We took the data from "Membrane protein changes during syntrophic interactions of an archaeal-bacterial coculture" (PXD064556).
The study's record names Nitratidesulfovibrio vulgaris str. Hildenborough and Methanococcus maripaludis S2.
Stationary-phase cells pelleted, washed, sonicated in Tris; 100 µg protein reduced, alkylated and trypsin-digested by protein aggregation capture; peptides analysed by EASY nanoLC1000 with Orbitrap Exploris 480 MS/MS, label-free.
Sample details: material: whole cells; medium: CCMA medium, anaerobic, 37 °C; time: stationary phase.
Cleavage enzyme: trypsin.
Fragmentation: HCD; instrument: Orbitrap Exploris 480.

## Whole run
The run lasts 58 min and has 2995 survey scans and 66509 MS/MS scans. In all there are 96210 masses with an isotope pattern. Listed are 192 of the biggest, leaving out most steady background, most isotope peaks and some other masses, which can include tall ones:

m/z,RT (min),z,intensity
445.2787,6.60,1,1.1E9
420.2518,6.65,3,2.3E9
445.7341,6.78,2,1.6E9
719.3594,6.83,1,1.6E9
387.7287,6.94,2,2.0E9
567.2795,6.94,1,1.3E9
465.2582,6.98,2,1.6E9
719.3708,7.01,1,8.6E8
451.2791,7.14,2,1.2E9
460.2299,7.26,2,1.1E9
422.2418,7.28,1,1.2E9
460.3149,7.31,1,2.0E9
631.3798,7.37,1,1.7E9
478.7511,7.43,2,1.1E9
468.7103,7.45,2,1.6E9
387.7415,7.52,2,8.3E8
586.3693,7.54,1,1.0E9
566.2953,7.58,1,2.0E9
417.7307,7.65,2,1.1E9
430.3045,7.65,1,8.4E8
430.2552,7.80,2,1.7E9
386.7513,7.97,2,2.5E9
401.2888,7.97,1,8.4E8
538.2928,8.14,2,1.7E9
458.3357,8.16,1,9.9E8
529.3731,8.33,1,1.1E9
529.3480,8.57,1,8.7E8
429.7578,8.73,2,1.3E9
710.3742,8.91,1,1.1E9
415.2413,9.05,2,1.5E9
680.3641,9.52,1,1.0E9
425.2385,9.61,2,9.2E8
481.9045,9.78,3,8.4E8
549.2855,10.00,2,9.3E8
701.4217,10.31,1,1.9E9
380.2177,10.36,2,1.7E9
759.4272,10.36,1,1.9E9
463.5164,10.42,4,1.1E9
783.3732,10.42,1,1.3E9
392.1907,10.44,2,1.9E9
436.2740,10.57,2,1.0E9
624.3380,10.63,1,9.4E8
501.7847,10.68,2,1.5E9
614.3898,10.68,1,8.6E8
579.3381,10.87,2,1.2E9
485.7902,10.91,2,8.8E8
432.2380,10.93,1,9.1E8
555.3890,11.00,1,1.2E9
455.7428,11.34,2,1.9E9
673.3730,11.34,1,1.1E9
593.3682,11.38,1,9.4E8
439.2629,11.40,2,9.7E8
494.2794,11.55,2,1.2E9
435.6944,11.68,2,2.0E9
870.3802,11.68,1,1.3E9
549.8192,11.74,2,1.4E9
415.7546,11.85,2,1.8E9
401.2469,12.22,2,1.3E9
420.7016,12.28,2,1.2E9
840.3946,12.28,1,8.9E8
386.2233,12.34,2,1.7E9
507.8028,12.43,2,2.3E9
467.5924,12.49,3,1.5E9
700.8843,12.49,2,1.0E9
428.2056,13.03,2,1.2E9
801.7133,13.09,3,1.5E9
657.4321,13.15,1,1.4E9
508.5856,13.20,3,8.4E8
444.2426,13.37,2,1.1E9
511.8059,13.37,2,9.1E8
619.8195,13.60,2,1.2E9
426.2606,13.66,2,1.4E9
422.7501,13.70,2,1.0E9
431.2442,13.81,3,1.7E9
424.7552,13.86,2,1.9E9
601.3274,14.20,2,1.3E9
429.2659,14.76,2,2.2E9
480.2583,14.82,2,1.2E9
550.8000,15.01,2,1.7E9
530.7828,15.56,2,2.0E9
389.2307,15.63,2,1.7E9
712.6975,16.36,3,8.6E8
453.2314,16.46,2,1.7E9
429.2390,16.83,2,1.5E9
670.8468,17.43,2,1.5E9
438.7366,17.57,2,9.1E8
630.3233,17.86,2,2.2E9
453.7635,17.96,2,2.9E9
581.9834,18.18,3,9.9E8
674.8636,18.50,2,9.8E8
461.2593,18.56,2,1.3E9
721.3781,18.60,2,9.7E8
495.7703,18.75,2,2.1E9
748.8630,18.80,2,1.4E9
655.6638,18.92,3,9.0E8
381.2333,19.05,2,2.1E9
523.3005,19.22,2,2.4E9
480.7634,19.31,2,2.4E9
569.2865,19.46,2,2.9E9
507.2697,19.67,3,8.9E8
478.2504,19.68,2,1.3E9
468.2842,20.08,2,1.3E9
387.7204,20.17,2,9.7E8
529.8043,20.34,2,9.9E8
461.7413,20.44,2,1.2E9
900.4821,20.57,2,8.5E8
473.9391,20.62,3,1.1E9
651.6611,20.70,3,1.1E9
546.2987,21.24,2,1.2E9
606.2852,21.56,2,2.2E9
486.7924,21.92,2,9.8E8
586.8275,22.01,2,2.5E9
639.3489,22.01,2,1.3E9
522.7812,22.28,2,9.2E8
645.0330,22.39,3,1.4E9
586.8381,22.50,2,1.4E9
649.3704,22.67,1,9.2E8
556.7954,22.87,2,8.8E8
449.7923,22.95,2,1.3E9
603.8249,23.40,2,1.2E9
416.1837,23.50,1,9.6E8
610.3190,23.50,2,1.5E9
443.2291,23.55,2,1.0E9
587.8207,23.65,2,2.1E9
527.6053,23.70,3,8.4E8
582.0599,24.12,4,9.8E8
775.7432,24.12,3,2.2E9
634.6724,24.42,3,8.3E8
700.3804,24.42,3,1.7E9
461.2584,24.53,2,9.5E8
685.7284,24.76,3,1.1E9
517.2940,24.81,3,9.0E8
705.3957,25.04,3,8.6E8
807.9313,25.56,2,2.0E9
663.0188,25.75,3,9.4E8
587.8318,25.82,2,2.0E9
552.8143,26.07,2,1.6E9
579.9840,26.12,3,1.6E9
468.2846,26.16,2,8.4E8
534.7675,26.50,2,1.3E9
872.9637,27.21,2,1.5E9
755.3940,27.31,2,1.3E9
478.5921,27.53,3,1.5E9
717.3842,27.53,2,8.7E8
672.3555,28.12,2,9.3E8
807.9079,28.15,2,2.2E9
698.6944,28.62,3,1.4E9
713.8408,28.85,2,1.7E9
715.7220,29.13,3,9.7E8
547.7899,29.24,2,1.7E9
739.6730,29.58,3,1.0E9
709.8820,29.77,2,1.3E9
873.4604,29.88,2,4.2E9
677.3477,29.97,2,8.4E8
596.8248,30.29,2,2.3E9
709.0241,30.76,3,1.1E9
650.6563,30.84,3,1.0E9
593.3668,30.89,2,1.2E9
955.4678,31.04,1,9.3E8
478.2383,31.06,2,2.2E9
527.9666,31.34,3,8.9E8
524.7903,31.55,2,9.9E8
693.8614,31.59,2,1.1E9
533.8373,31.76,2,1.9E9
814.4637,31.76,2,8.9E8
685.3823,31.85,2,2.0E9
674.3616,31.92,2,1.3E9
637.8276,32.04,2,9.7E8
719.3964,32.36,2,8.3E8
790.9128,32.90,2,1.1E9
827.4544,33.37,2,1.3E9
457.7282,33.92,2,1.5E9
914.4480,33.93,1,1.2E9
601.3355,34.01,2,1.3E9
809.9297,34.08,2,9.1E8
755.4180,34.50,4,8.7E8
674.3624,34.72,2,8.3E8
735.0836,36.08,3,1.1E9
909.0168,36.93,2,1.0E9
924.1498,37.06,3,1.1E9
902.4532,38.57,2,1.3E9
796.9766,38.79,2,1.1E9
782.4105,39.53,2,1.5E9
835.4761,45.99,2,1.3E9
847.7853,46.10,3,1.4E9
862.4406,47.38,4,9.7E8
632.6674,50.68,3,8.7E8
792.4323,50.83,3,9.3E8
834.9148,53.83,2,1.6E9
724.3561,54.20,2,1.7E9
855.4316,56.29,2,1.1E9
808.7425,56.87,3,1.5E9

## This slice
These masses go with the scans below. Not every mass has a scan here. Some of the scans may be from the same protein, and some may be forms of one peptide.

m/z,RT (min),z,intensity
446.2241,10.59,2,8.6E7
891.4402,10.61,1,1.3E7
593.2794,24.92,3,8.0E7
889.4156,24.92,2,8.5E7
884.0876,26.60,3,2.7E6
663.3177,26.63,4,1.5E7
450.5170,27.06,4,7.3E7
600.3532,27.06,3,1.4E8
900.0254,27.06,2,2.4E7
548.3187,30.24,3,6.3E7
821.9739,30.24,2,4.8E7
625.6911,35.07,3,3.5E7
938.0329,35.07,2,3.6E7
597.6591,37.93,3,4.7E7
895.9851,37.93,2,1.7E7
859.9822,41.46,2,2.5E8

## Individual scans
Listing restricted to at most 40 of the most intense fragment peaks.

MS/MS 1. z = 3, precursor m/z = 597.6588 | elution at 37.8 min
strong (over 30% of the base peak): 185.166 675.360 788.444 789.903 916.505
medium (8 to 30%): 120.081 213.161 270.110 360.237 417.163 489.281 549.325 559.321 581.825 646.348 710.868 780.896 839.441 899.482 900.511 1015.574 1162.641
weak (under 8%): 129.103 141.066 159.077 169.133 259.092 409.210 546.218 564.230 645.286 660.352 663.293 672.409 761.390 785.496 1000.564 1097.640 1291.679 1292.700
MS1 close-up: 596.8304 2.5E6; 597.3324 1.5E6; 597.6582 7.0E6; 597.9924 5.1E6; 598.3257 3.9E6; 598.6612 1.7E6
Best candidate: LVGTEEFVQLWEGRK (0.99)
Ion assignments:
mz,ion
120.08,imm. F
129.10,y1-H2O+
141.07,GT-H2O internal
159.08,GT internal
185.17,a2+
213.16,b2+
259.09,EE internal
360.24,y3+
417.16,GTEE internal
489.28,y4+
581.83,y9++
646.35,y10++
675.36,y5+
710.87,y11++
761.39,y12++
780.90,y13-H2O++
788.44,y6+
789.90,y13++
839.44,y14++
899.48,y7-NH3+
916.51,y7+
1015.57,y8+
1162.64,y9+
1291.68,y10+

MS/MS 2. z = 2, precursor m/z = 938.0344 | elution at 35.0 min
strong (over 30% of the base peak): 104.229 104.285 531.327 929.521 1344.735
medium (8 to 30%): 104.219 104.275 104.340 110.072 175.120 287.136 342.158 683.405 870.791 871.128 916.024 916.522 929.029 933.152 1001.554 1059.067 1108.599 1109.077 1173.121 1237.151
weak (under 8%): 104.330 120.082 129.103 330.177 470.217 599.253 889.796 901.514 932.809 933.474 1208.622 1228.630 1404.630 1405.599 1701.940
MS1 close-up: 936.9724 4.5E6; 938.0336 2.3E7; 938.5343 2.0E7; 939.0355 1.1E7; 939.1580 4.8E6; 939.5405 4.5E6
Best candidate: RVLGIQGFSTLGDALTAR (0.60); or something unlisted (0.40)
Ion assignments:
mz,ion
120.08,imm. F
175.12,y1+
330.18,y3-NH3+
531.33,y5+
929.03,p-H2O++
929.52,p-NH3++
1208.62,y12+
1344.74,b13+
1701.94,y17-NH3+

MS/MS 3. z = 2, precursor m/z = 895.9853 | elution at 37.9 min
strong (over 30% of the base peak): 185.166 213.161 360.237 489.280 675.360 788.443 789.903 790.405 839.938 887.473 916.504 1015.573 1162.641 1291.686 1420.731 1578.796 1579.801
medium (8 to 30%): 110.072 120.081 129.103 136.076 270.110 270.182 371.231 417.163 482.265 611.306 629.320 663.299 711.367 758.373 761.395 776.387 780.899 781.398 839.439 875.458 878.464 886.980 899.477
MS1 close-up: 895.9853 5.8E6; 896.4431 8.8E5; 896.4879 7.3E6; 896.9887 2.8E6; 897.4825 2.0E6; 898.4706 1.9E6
Same neutral mass as scan 1, at another charge and at about the same time. The peaks in common include scan 1's y6+, y7+, y8+, y9+, y10+, y12++, y13++ and y14++.
Best candidate: LVGTEEFVQLWEGRK (0.99)
Ion assignments:
mz,ion
120.08,imm. F
129.10,y1-H2O+
185.17,a2+
213.16,b2+
270.18,b3+
360.24,y3+
371.23,b4+
417.16,GTEE internal
482.27,b5-H2O+
489.28,y4+
611.31,b6-H2O+
629.32,b6+
675.36,y5+
758.37,b7-H2O+
761.40,y12++
776.39,b7+
780.90,y13-H2O++
781.40,y13-H2O++ M+1
788.44,y6+
789.90,y13++
790.41,y13++ M+1
839.44,y14++
839.94,y14++ M+1
875.46,b8+
886.98,p-H2O++
887.47,p-NH3++
899.48,y7-NH3+
916.50,y7+
1015.57,y8+
1162.64,y9+
1291.69,y10+
1420.73,y11+
1578.80,y13+
1579.80,y13+ M+1

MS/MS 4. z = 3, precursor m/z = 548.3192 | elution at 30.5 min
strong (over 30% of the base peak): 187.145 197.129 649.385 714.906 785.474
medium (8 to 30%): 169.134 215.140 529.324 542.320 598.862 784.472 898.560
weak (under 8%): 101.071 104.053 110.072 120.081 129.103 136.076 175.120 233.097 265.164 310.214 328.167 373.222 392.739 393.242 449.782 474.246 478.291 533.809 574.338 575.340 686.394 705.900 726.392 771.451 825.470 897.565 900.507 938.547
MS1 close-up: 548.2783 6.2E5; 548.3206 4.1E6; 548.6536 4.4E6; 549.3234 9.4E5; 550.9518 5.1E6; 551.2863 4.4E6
Best candidate: TIMTLQLVVDRPTR (0.99)
Ion assignments:
mz,ion
101.07,imm. Q
104.05,imm. M
175.12,y1+
187.15,a2+
197.13,b2-H2O+
215.14,b2+
233.10,MT internal
265.16,y4++
328.17,b3-H2O+
373.22,y3+
478.29,y8++
529.32,y4+
533.81,y9-NH3++
542.32,y9++
598.86,y10++
649.39,y11++
705.90,y12-H2O++
714.91,y12++
726.39,y6-NH3+
771.45,y13++
938.55,y8-NH3+

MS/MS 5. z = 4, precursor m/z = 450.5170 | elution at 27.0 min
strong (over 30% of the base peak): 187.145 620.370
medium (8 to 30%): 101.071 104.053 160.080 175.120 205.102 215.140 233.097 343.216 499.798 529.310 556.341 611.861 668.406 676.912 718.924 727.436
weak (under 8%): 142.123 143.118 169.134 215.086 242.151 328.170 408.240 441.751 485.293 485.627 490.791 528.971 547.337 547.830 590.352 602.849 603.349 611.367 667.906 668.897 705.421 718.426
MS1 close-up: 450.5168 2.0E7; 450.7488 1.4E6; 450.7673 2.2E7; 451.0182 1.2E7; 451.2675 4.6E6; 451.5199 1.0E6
Compared with scan 4, this peptide measures about 156.10 Da heavier. Shared peaks include that scan's b2+ and y1+. Moved by the same mass, divided by the ion's charge: scan 4's y4++ to 343.22 (y5++ here), y8++ to 556.34 (y9++ here), y9++ to 620.37 (y10++ here), y10++ to 676.91 (y11++ here), y11++ to 727.44 (y12++ here).
Best candidate: TIMTLQLVVDRPTRR (0.99)
Ion assignments:
mz,ion
101.07,imm. Q
104.05,imm. M
175.12,y1+
187.15,a2+
205.10,MT-CO internal
215.09,MT-H2O internal
215.14,b2+
233.10,MT internal
242.15,LQ internal
328.17,b3-H2O+
343.22,y5++
441.75,y7-NH3++
485.29,y12+++
485.63,y12+++ M+1
490.79,y8-H2O++
499.80,y8++
528.97,y13+++
529.31,y13+++ M+1
547.34,y9-H2O++
547.83,y9-NH3++
556.34,y9++
611.37,y10-H2O++
611.86,y10-NH3++
620.37,y10++
667.91,y11-H2O++
676.91,y11++
718.43,y12-H2O++
718.92,y12-NH3++
727.44,y12++

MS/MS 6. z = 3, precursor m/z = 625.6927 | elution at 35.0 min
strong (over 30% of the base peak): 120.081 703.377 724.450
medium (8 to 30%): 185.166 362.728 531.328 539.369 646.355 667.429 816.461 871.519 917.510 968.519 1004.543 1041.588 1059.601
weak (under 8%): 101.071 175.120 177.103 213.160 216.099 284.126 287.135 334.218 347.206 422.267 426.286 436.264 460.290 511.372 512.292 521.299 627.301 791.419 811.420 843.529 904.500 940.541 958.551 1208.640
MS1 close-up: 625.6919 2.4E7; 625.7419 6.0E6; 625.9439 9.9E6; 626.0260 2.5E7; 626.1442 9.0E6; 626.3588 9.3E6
Best candidate: RVLGIQGFSTLGDALTAR (0.99)
Ion assignments:
mz,ion
101.07,imm. Q
120.08,imm. F
175.12,y1+
185.17,VL-CO internal
213.16,VL internal
334.22,b6++
347.21,y3+
362.73,b7++
426.29,b4+
436.26,b8++
460.29,y4+
511.37,a5+
521.30,b10-H2O++
531.33,y5+
539.37,b5+
646.36,y6+
667.43,b6+
703.38,y7+
724.45,b7+
816.46,y8+
843.53,a8+
871.52,b8+
917.51,y9+
940.54,b9-H2O+
958.55,b9+
1004.54,y10+
1041.59,b10-H2O+
1059.60,b10+
1208.64,y12+

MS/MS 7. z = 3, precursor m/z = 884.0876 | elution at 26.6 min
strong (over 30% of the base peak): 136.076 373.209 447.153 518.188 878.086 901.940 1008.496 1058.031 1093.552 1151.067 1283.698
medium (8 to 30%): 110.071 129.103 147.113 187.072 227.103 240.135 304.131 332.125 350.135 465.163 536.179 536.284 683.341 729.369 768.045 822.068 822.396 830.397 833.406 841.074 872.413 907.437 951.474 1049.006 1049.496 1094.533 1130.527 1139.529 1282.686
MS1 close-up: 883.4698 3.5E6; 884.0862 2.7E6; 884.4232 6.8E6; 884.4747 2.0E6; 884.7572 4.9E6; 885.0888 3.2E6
Best candidate: EGYDAVNVHVEQFDRAHFYPEK (0.99)
Ion assignments:
mz,ion
110.07,imm. H
129.10,y1-H2O+
136.08,imm. Y
147.11,y1+
187.07,b2+
227.10,PE internal
332.13,b3-H2O+
350.14,b3+
373.21,y3+
447.15,b4-H2O+
465.16,b4+
518.19,b5-H2O+
683.34,y5+
822.07,y20+++
822.40,y20+++ M+1
833.41,y13++
841.07,y21+++
878.09,p-H2O+++
901.94,y14++
951.47,y15++
1008.50,y16++
1058.03,y17++
1093.55,y18++
1130.53,b19-H2O++
1139.53,b19++
1151.07,y19++

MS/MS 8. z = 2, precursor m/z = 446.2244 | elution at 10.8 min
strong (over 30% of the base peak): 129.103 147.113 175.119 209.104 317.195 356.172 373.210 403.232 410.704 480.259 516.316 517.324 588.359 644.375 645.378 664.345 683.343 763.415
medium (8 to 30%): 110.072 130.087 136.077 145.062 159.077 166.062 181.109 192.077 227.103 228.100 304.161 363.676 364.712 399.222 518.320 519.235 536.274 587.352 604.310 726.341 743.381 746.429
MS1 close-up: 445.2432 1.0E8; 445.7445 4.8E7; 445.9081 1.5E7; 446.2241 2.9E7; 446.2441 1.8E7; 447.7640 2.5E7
Relative to scan 7, this peptide measures about 1758.81 Da lighter. Shared peaks include scan 7's y1+, y3+ and y5+.
Best candidate: AHFYPEK (0.99)
Ion assignments:
mz,ion
110.07,imm. H
129.10,y1-H2O+
130.09,y1-NH3+
136.08,imm. Y
147.11,y1+
181.11,a2+
209.10,b2+
356.17,b3+
373.21,y3+
410.70,y6++
519.24,b4+
536.27,y4+
683.34,y5+
Likely co-fragmented peptide: GSTGALVER (2+), giving b2+ 145.06, y1+ 175.12, y2+ 304.16, y3+ 403.23, y4+ 516.32, y5+ 587.35, y6+ 644.38

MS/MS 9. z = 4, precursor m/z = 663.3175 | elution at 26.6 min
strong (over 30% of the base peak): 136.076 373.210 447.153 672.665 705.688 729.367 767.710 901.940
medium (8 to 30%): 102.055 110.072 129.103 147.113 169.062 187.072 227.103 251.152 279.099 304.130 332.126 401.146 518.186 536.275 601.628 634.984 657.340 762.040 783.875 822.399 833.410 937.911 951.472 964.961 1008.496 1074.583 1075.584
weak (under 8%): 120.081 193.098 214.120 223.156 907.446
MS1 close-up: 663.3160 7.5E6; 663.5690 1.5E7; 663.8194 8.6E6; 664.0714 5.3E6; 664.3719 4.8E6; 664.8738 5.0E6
Same neutral mass as scan 7, in a different charge state and at about the same time. Recurring here: that scan's b2+, y1+, y3+, y13++, y14++, y15++ and y16++.
Best candidate: EGYDAVNVHVEQFDRAHFYPEK (0.99)
Ion assignments:
mz,ion
102.06,a1+
110.07,imm. H
120.08,imm. F
129.10,y1-H2O+
136.08,imm. Y
147.11,y1+
169.06,b2-H2O+
187.07,b2+
214.12,VN internal
227.10,PE internal
279.10,YD internal
332.13,b3-H2O+
373.21,y3+
447.15,b4-H2O+
518.19,b5-H2O+
536.28,y4+
601.63,y14+++
672.67,y16+++
705.69,y17+++
729.37,y18+++
767.71,y19+++
783.88,y12++
833.41,y13++
901.94,y14++
951.47,y15++
1008.50,y16++

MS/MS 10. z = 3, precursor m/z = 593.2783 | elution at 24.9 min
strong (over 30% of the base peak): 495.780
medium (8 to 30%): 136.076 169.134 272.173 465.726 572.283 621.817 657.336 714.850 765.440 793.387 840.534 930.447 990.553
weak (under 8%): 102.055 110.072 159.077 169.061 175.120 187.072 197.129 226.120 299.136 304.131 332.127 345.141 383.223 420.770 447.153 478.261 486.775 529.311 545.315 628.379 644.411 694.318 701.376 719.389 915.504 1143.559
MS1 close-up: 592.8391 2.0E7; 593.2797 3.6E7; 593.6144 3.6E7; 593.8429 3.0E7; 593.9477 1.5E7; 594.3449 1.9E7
Compared with scan 9, this peptide measures about 872.43 Da lighter. The peaks in common include that scan's b2+. Shifted by that mass, divided by the ion's charge: scan 9's y14++ to 465.73 (y7++ here), y16++ to 572.28 (y9++ here).
Best candidate: EGYDAVNVHVEQFDR (0.99)
Ion assignments:
mz,ion
102.06,a1+
110.07,imm. H
136.08,imm. Y
159.08,a2+
169.06,b2-H2O+
175.12,y1+
187.07,b2+
332.13,b3-H2O+
447.15,b4-H2O+
465.73,y7++
572.28,y9++
621.82,y10++
657.34,y11++
694.32,y5+
714.85,y12++
793.39,y6+
930.45,y7+
1143.56,y9+

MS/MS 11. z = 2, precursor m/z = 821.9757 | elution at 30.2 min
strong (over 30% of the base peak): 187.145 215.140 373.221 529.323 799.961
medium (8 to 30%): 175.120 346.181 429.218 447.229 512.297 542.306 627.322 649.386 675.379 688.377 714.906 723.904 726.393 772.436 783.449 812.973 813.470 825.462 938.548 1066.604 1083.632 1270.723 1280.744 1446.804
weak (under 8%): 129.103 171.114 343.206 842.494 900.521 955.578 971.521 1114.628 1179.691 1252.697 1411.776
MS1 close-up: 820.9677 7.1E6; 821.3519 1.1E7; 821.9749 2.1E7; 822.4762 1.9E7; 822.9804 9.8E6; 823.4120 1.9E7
The same neutral mass as scan 4, in a different charge state and at about the same time. The peaks in common include scan 4's b2+, y1+, y3+, y4+, y11++ and y12++.
Best candidate: TIMTLQLVVDRPTR (0.99)
Ion assignments:
mz,ion
175.12,y1+
187.15,a2+
215.14,b2+
346.18,b3+
373.22,y3+
429.22,b4-H2O+
447.23,b4+
512.30,y4-NH3+
529.32,y4+
627.32,y5-NH3+
649.39,y11++
688.38,b6+
714.91,y12++
726.39,y6-NH3+
783.45,b7-H2O+
812.97,p-H2O++
825.46,y7-NH3+
842.49,y7+
900.52,b8+
938.55,y8-NH3+
955.58,y8+
1066.60,y9-NH3+
1083.63,y9+
1114.63,b10+
1179.69,y10-NH3+
1270.72,b11+
1280.74,y11-NH3+
1411.78,y12-NH3+

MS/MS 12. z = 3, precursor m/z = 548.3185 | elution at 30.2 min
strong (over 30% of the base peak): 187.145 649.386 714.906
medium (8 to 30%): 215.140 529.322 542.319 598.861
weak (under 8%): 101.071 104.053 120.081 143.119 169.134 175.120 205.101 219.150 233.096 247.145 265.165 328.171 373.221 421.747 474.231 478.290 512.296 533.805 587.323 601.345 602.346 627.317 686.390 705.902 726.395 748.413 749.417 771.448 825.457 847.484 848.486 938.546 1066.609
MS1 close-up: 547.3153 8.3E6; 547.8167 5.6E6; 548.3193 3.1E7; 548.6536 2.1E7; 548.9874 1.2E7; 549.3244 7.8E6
Same precursor as scan 4 and at about the same time. Shared peaks include that scan's y4+, y4++, y8++, y9++, y10++, y11++, y12++ and y13++.
Best candidate: TIMTLQLVVDRPTR (0.99)
Ion assignments:
mz,ion
101.07,imm. Q
104.05,imm. M
175.12,y1+
187.15,a2+
205.10,MT-CO internal
215.14,b2+
233.10,MT internal
265.17,y4++
328.17,b3-H2O+
373.22,y3+
421.75,y7++
478.29,y8++
512.30,y4-NH3+
529.32,y4+
533.81,y9-NH3++
542.32,y9++
598.86,y10++
627.32,y5-NH3+
649.39,y11++
705.90,y12-H2O++
714.91,y12++
726.40,y6-NH3+
771.45,y13++
825.46,y7-NH3+
938.55,y8-NH3+
1066.61,y9-NH3+

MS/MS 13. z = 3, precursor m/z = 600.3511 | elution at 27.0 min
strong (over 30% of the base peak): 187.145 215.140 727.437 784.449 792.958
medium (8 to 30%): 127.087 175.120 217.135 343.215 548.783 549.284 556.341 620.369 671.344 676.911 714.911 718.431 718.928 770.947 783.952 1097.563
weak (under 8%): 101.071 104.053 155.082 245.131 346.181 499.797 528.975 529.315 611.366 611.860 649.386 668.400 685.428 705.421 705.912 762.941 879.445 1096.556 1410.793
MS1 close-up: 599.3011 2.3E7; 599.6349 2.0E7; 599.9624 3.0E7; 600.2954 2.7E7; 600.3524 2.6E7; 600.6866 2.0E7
The same neutral mass as scan 5, in a different charge state and at about the same time. Recurring here: that scan's y1+, y5++, y8++, y9++, y10++, y11++, y12++ and y13+++.
Best candidate: TIMTLQLVVDRPTRR (0.99)
Ion assignments:
mz,ion
101.07,imm. Q
104.05,imm. M
175.12,y1+
187.15,a2+
215.14,b2+
245.13,IM internal
343.22,y5++
346.18,b3+
499.80,y8++
528.98,y13+++
556.34,y9++
611.37,y10-H2O++
611.86,y10-NH3++
620.37,y10++
668.40,y5-NH3+
671.34,b6-NH3+
676.91,y11++
685.43,y5+
718.43,y12-H2O++
718.93,y12-NH3++
727.44,y12++
783.95,y13-H2O++
784.45,y13-NH3++
792.96,y13++

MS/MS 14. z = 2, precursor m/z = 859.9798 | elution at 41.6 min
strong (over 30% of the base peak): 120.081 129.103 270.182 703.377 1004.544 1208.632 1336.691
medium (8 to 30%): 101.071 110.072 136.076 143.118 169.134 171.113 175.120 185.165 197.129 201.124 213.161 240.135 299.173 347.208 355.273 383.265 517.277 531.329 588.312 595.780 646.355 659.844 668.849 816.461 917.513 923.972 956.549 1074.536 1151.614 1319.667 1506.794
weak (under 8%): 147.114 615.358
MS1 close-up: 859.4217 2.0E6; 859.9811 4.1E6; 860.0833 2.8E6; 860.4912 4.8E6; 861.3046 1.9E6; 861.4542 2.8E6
Compared with scan 6, the neutral mass is about 156.11 Da lighter. The peaks in common include that scan's y3+, y5+, y6+, y7+, y8+, y9+, y10+ and y12+. Shifted by that mass: scan 6's b4+ to 270.18 (b3+ here), b5+ to 383.27 (b4+ here).
Best candidate: VLGIQGFSTLGDALTAR (0.99)
Ion assignments:
mz,ion
101.07,imm. Q
120.08,imm. F
143.12,LG-CO internal
171.11,LG internal
175.12,y1+
185.17,a2+
213.16,b2+
270.18,b3+
299.17,GIQ internal
347.21,y3+
355.27,a4+
383.27,b4+
531.33,y5+
646.36,y6+
659.84,y13-H2O++
668.85,y13++
703.38,y7+
816.46,y8+
917.51,y9+
1004.54,y10+
1151.61,y11+
1208.63,y12+
1319.67,y13-NH3+
1336.69,y13+
1506.79,y15+

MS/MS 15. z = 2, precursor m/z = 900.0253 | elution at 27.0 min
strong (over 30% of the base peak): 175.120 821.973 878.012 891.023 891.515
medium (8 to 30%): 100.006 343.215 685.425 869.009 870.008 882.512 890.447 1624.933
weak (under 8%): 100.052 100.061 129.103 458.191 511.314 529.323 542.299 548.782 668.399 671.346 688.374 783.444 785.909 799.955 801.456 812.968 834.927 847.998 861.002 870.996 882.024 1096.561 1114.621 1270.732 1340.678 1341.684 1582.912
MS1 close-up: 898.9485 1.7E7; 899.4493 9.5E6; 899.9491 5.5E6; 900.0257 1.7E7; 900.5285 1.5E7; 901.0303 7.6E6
Compared with scan 11, this peptide measures about 156.10 Da heavier. Shared peaks include that scan's b6+, b10+, b11+ and y1+. Shifted by that mass: scan 11's y3+ to 529.32 (y4+ here), y4+ to 685.43 (y5+ here).
Best candidate: TIMTLQLVVDRPTRR (0.90)
Ion assignments:
mz,ion
175.12,y1+
511.31,y4-H2O+
529.32,y4+
542.30,b5-H2O+
668.40,y5-NH3+
671.35,b6-NH3+
685.43,y5+
688.37,b6+
783.44,b7-H2O+
801.46,b7+
812.97,b14++
882.51,b8-H2O+
891.02,p-H2O++
891.52,p-NH3++
1114.62,b10+
1270.73,b11+
1624.93,b14+

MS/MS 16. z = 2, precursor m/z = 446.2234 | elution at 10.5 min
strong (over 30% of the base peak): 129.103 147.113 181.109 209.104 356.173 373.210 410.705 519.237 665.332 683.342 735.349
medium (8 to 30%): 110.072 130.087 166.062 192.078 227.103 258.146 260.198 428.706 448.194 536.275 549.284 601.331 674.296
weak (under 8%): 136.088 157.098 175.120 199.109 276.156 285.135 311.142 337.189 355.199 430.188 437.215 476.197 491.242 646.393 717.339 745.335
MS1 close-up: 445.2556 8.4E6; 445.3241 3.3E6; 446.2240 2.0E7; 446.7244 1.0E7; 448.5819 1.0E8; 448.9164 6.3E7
Same precursor as scan 8 and at about the same time. Shared peaks include scan 8's b2+, b3+, b4+, y1+, y3+, y4+, y5+ and y6++.
Best candidate: AHFYPEK (0.99)
Ion assignments:
mz,ion
110.07,imm. H
129.10,y1-H2O+
130.09,y1-NH3+
147.11,y1+
181.11,a2+
199.11,PE-CO internal
209.10,b2+
227.10,PE internal
258.15,y2-H2O+
276.16,y2+
285.14,HF internal
311.14,FY internal
355.20,y3-H2O+
356.17,b3+
373.21,y3+
410.71,y6++
437.22,p-H2O++
491.24,a4+
519.24,b4+
536.28,y4+
665.33,y5-H2O+
683.34,y5+
717.34,a6+
745.34,b6+

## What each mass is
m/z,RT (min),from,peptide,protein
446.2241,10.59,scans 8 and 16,AHFYPEK,Pyridine nucleotide-disulfide oxidoreductase (Q726E1)
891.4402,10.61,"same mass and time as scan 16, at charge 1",AHFYPEK,Pyridine nucleotide-disulfide oxidoreductase (Q726E1)
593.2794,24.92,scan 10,EGYDAVNVHVEQFDR,Pyridine nucleotide-disulfide oxidoreductase (Q726E1)
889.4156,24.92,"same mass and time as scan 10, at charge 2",EGYDAVNVHVEQFDR,Pyridine nucleotide-disulfide oxidoreductase (Q726E1)
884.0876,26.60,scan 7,EGYDAVNVHVEQFDRAHFYPEK,Pyridine nucleotide-disulfide oxidoreductase (Q726E1)
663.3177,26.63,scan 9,EGYDAVNVHVEQFDRAHFYPEK,Pyridine nucleotide-disulfide oxidoreductase (Q726E1)
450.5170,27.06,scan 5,TIMTLQLVVDRPTRR,Pyridine nucleotide-disulfide oxidoreductase (Q726E1)
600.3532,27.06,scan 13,TIMTLQLVVDRPTRR,Pyridine nucleotide-disulfide oxidoreductase (Q726E1)
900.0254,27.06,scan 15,TIMTLQLVVDRPTRR,Pyridine nucleotide-disulfide oxidoreductase (Q726E1)
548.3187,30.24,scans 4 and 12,TIMTLQLVVDRPTR,Pyridine nucleotide-disulfide oxidoreductase (Q726E1)
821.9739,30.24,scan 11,TIMTLQLVVDRPTR,Pyridine nucleotide-disulfide oxidoreductase (Q726E1)
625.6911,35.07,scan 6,RVLGIQGFSTLGDALTAR,Pyridine nucleotide-disulfide oxidoreductase (Q726E1)
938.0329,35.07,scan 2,RVLGIQGFSTLGDALTAR (uncertain),"Pyridine nucleotide-disulfide oxidoreductase (Q726E1), if the peptide is right"
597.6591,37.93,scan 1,LVGTEEFVQLWEGRK,Pyridine nucleotide-disulfide oxidoreductase (Q726E1)
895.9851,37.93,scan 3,LVGTEEFVQLWEGRK,Pyridine nucleotide-disulfide oxidoreductase (Q726E1)
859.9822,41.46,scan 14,VLGIQGFSTLGDALTAR,Pyridine nucleotide-disulfide oxidoreductase (Q726E1)

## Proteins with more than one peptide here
- Scans 1, 3, 4, 5, 6, 7, 8, 9, 10, 11, 12, 13, 14, 15 and 16: 8 peptides of Pyridine nucleotide-disulfide oxidoreductase (DVU_3212, Q726E1, Nitratidesulfovibrio vulgaris). These scans cover residues 361-414 and 466-480 of its 569 residues. Scan 2 may belong here too.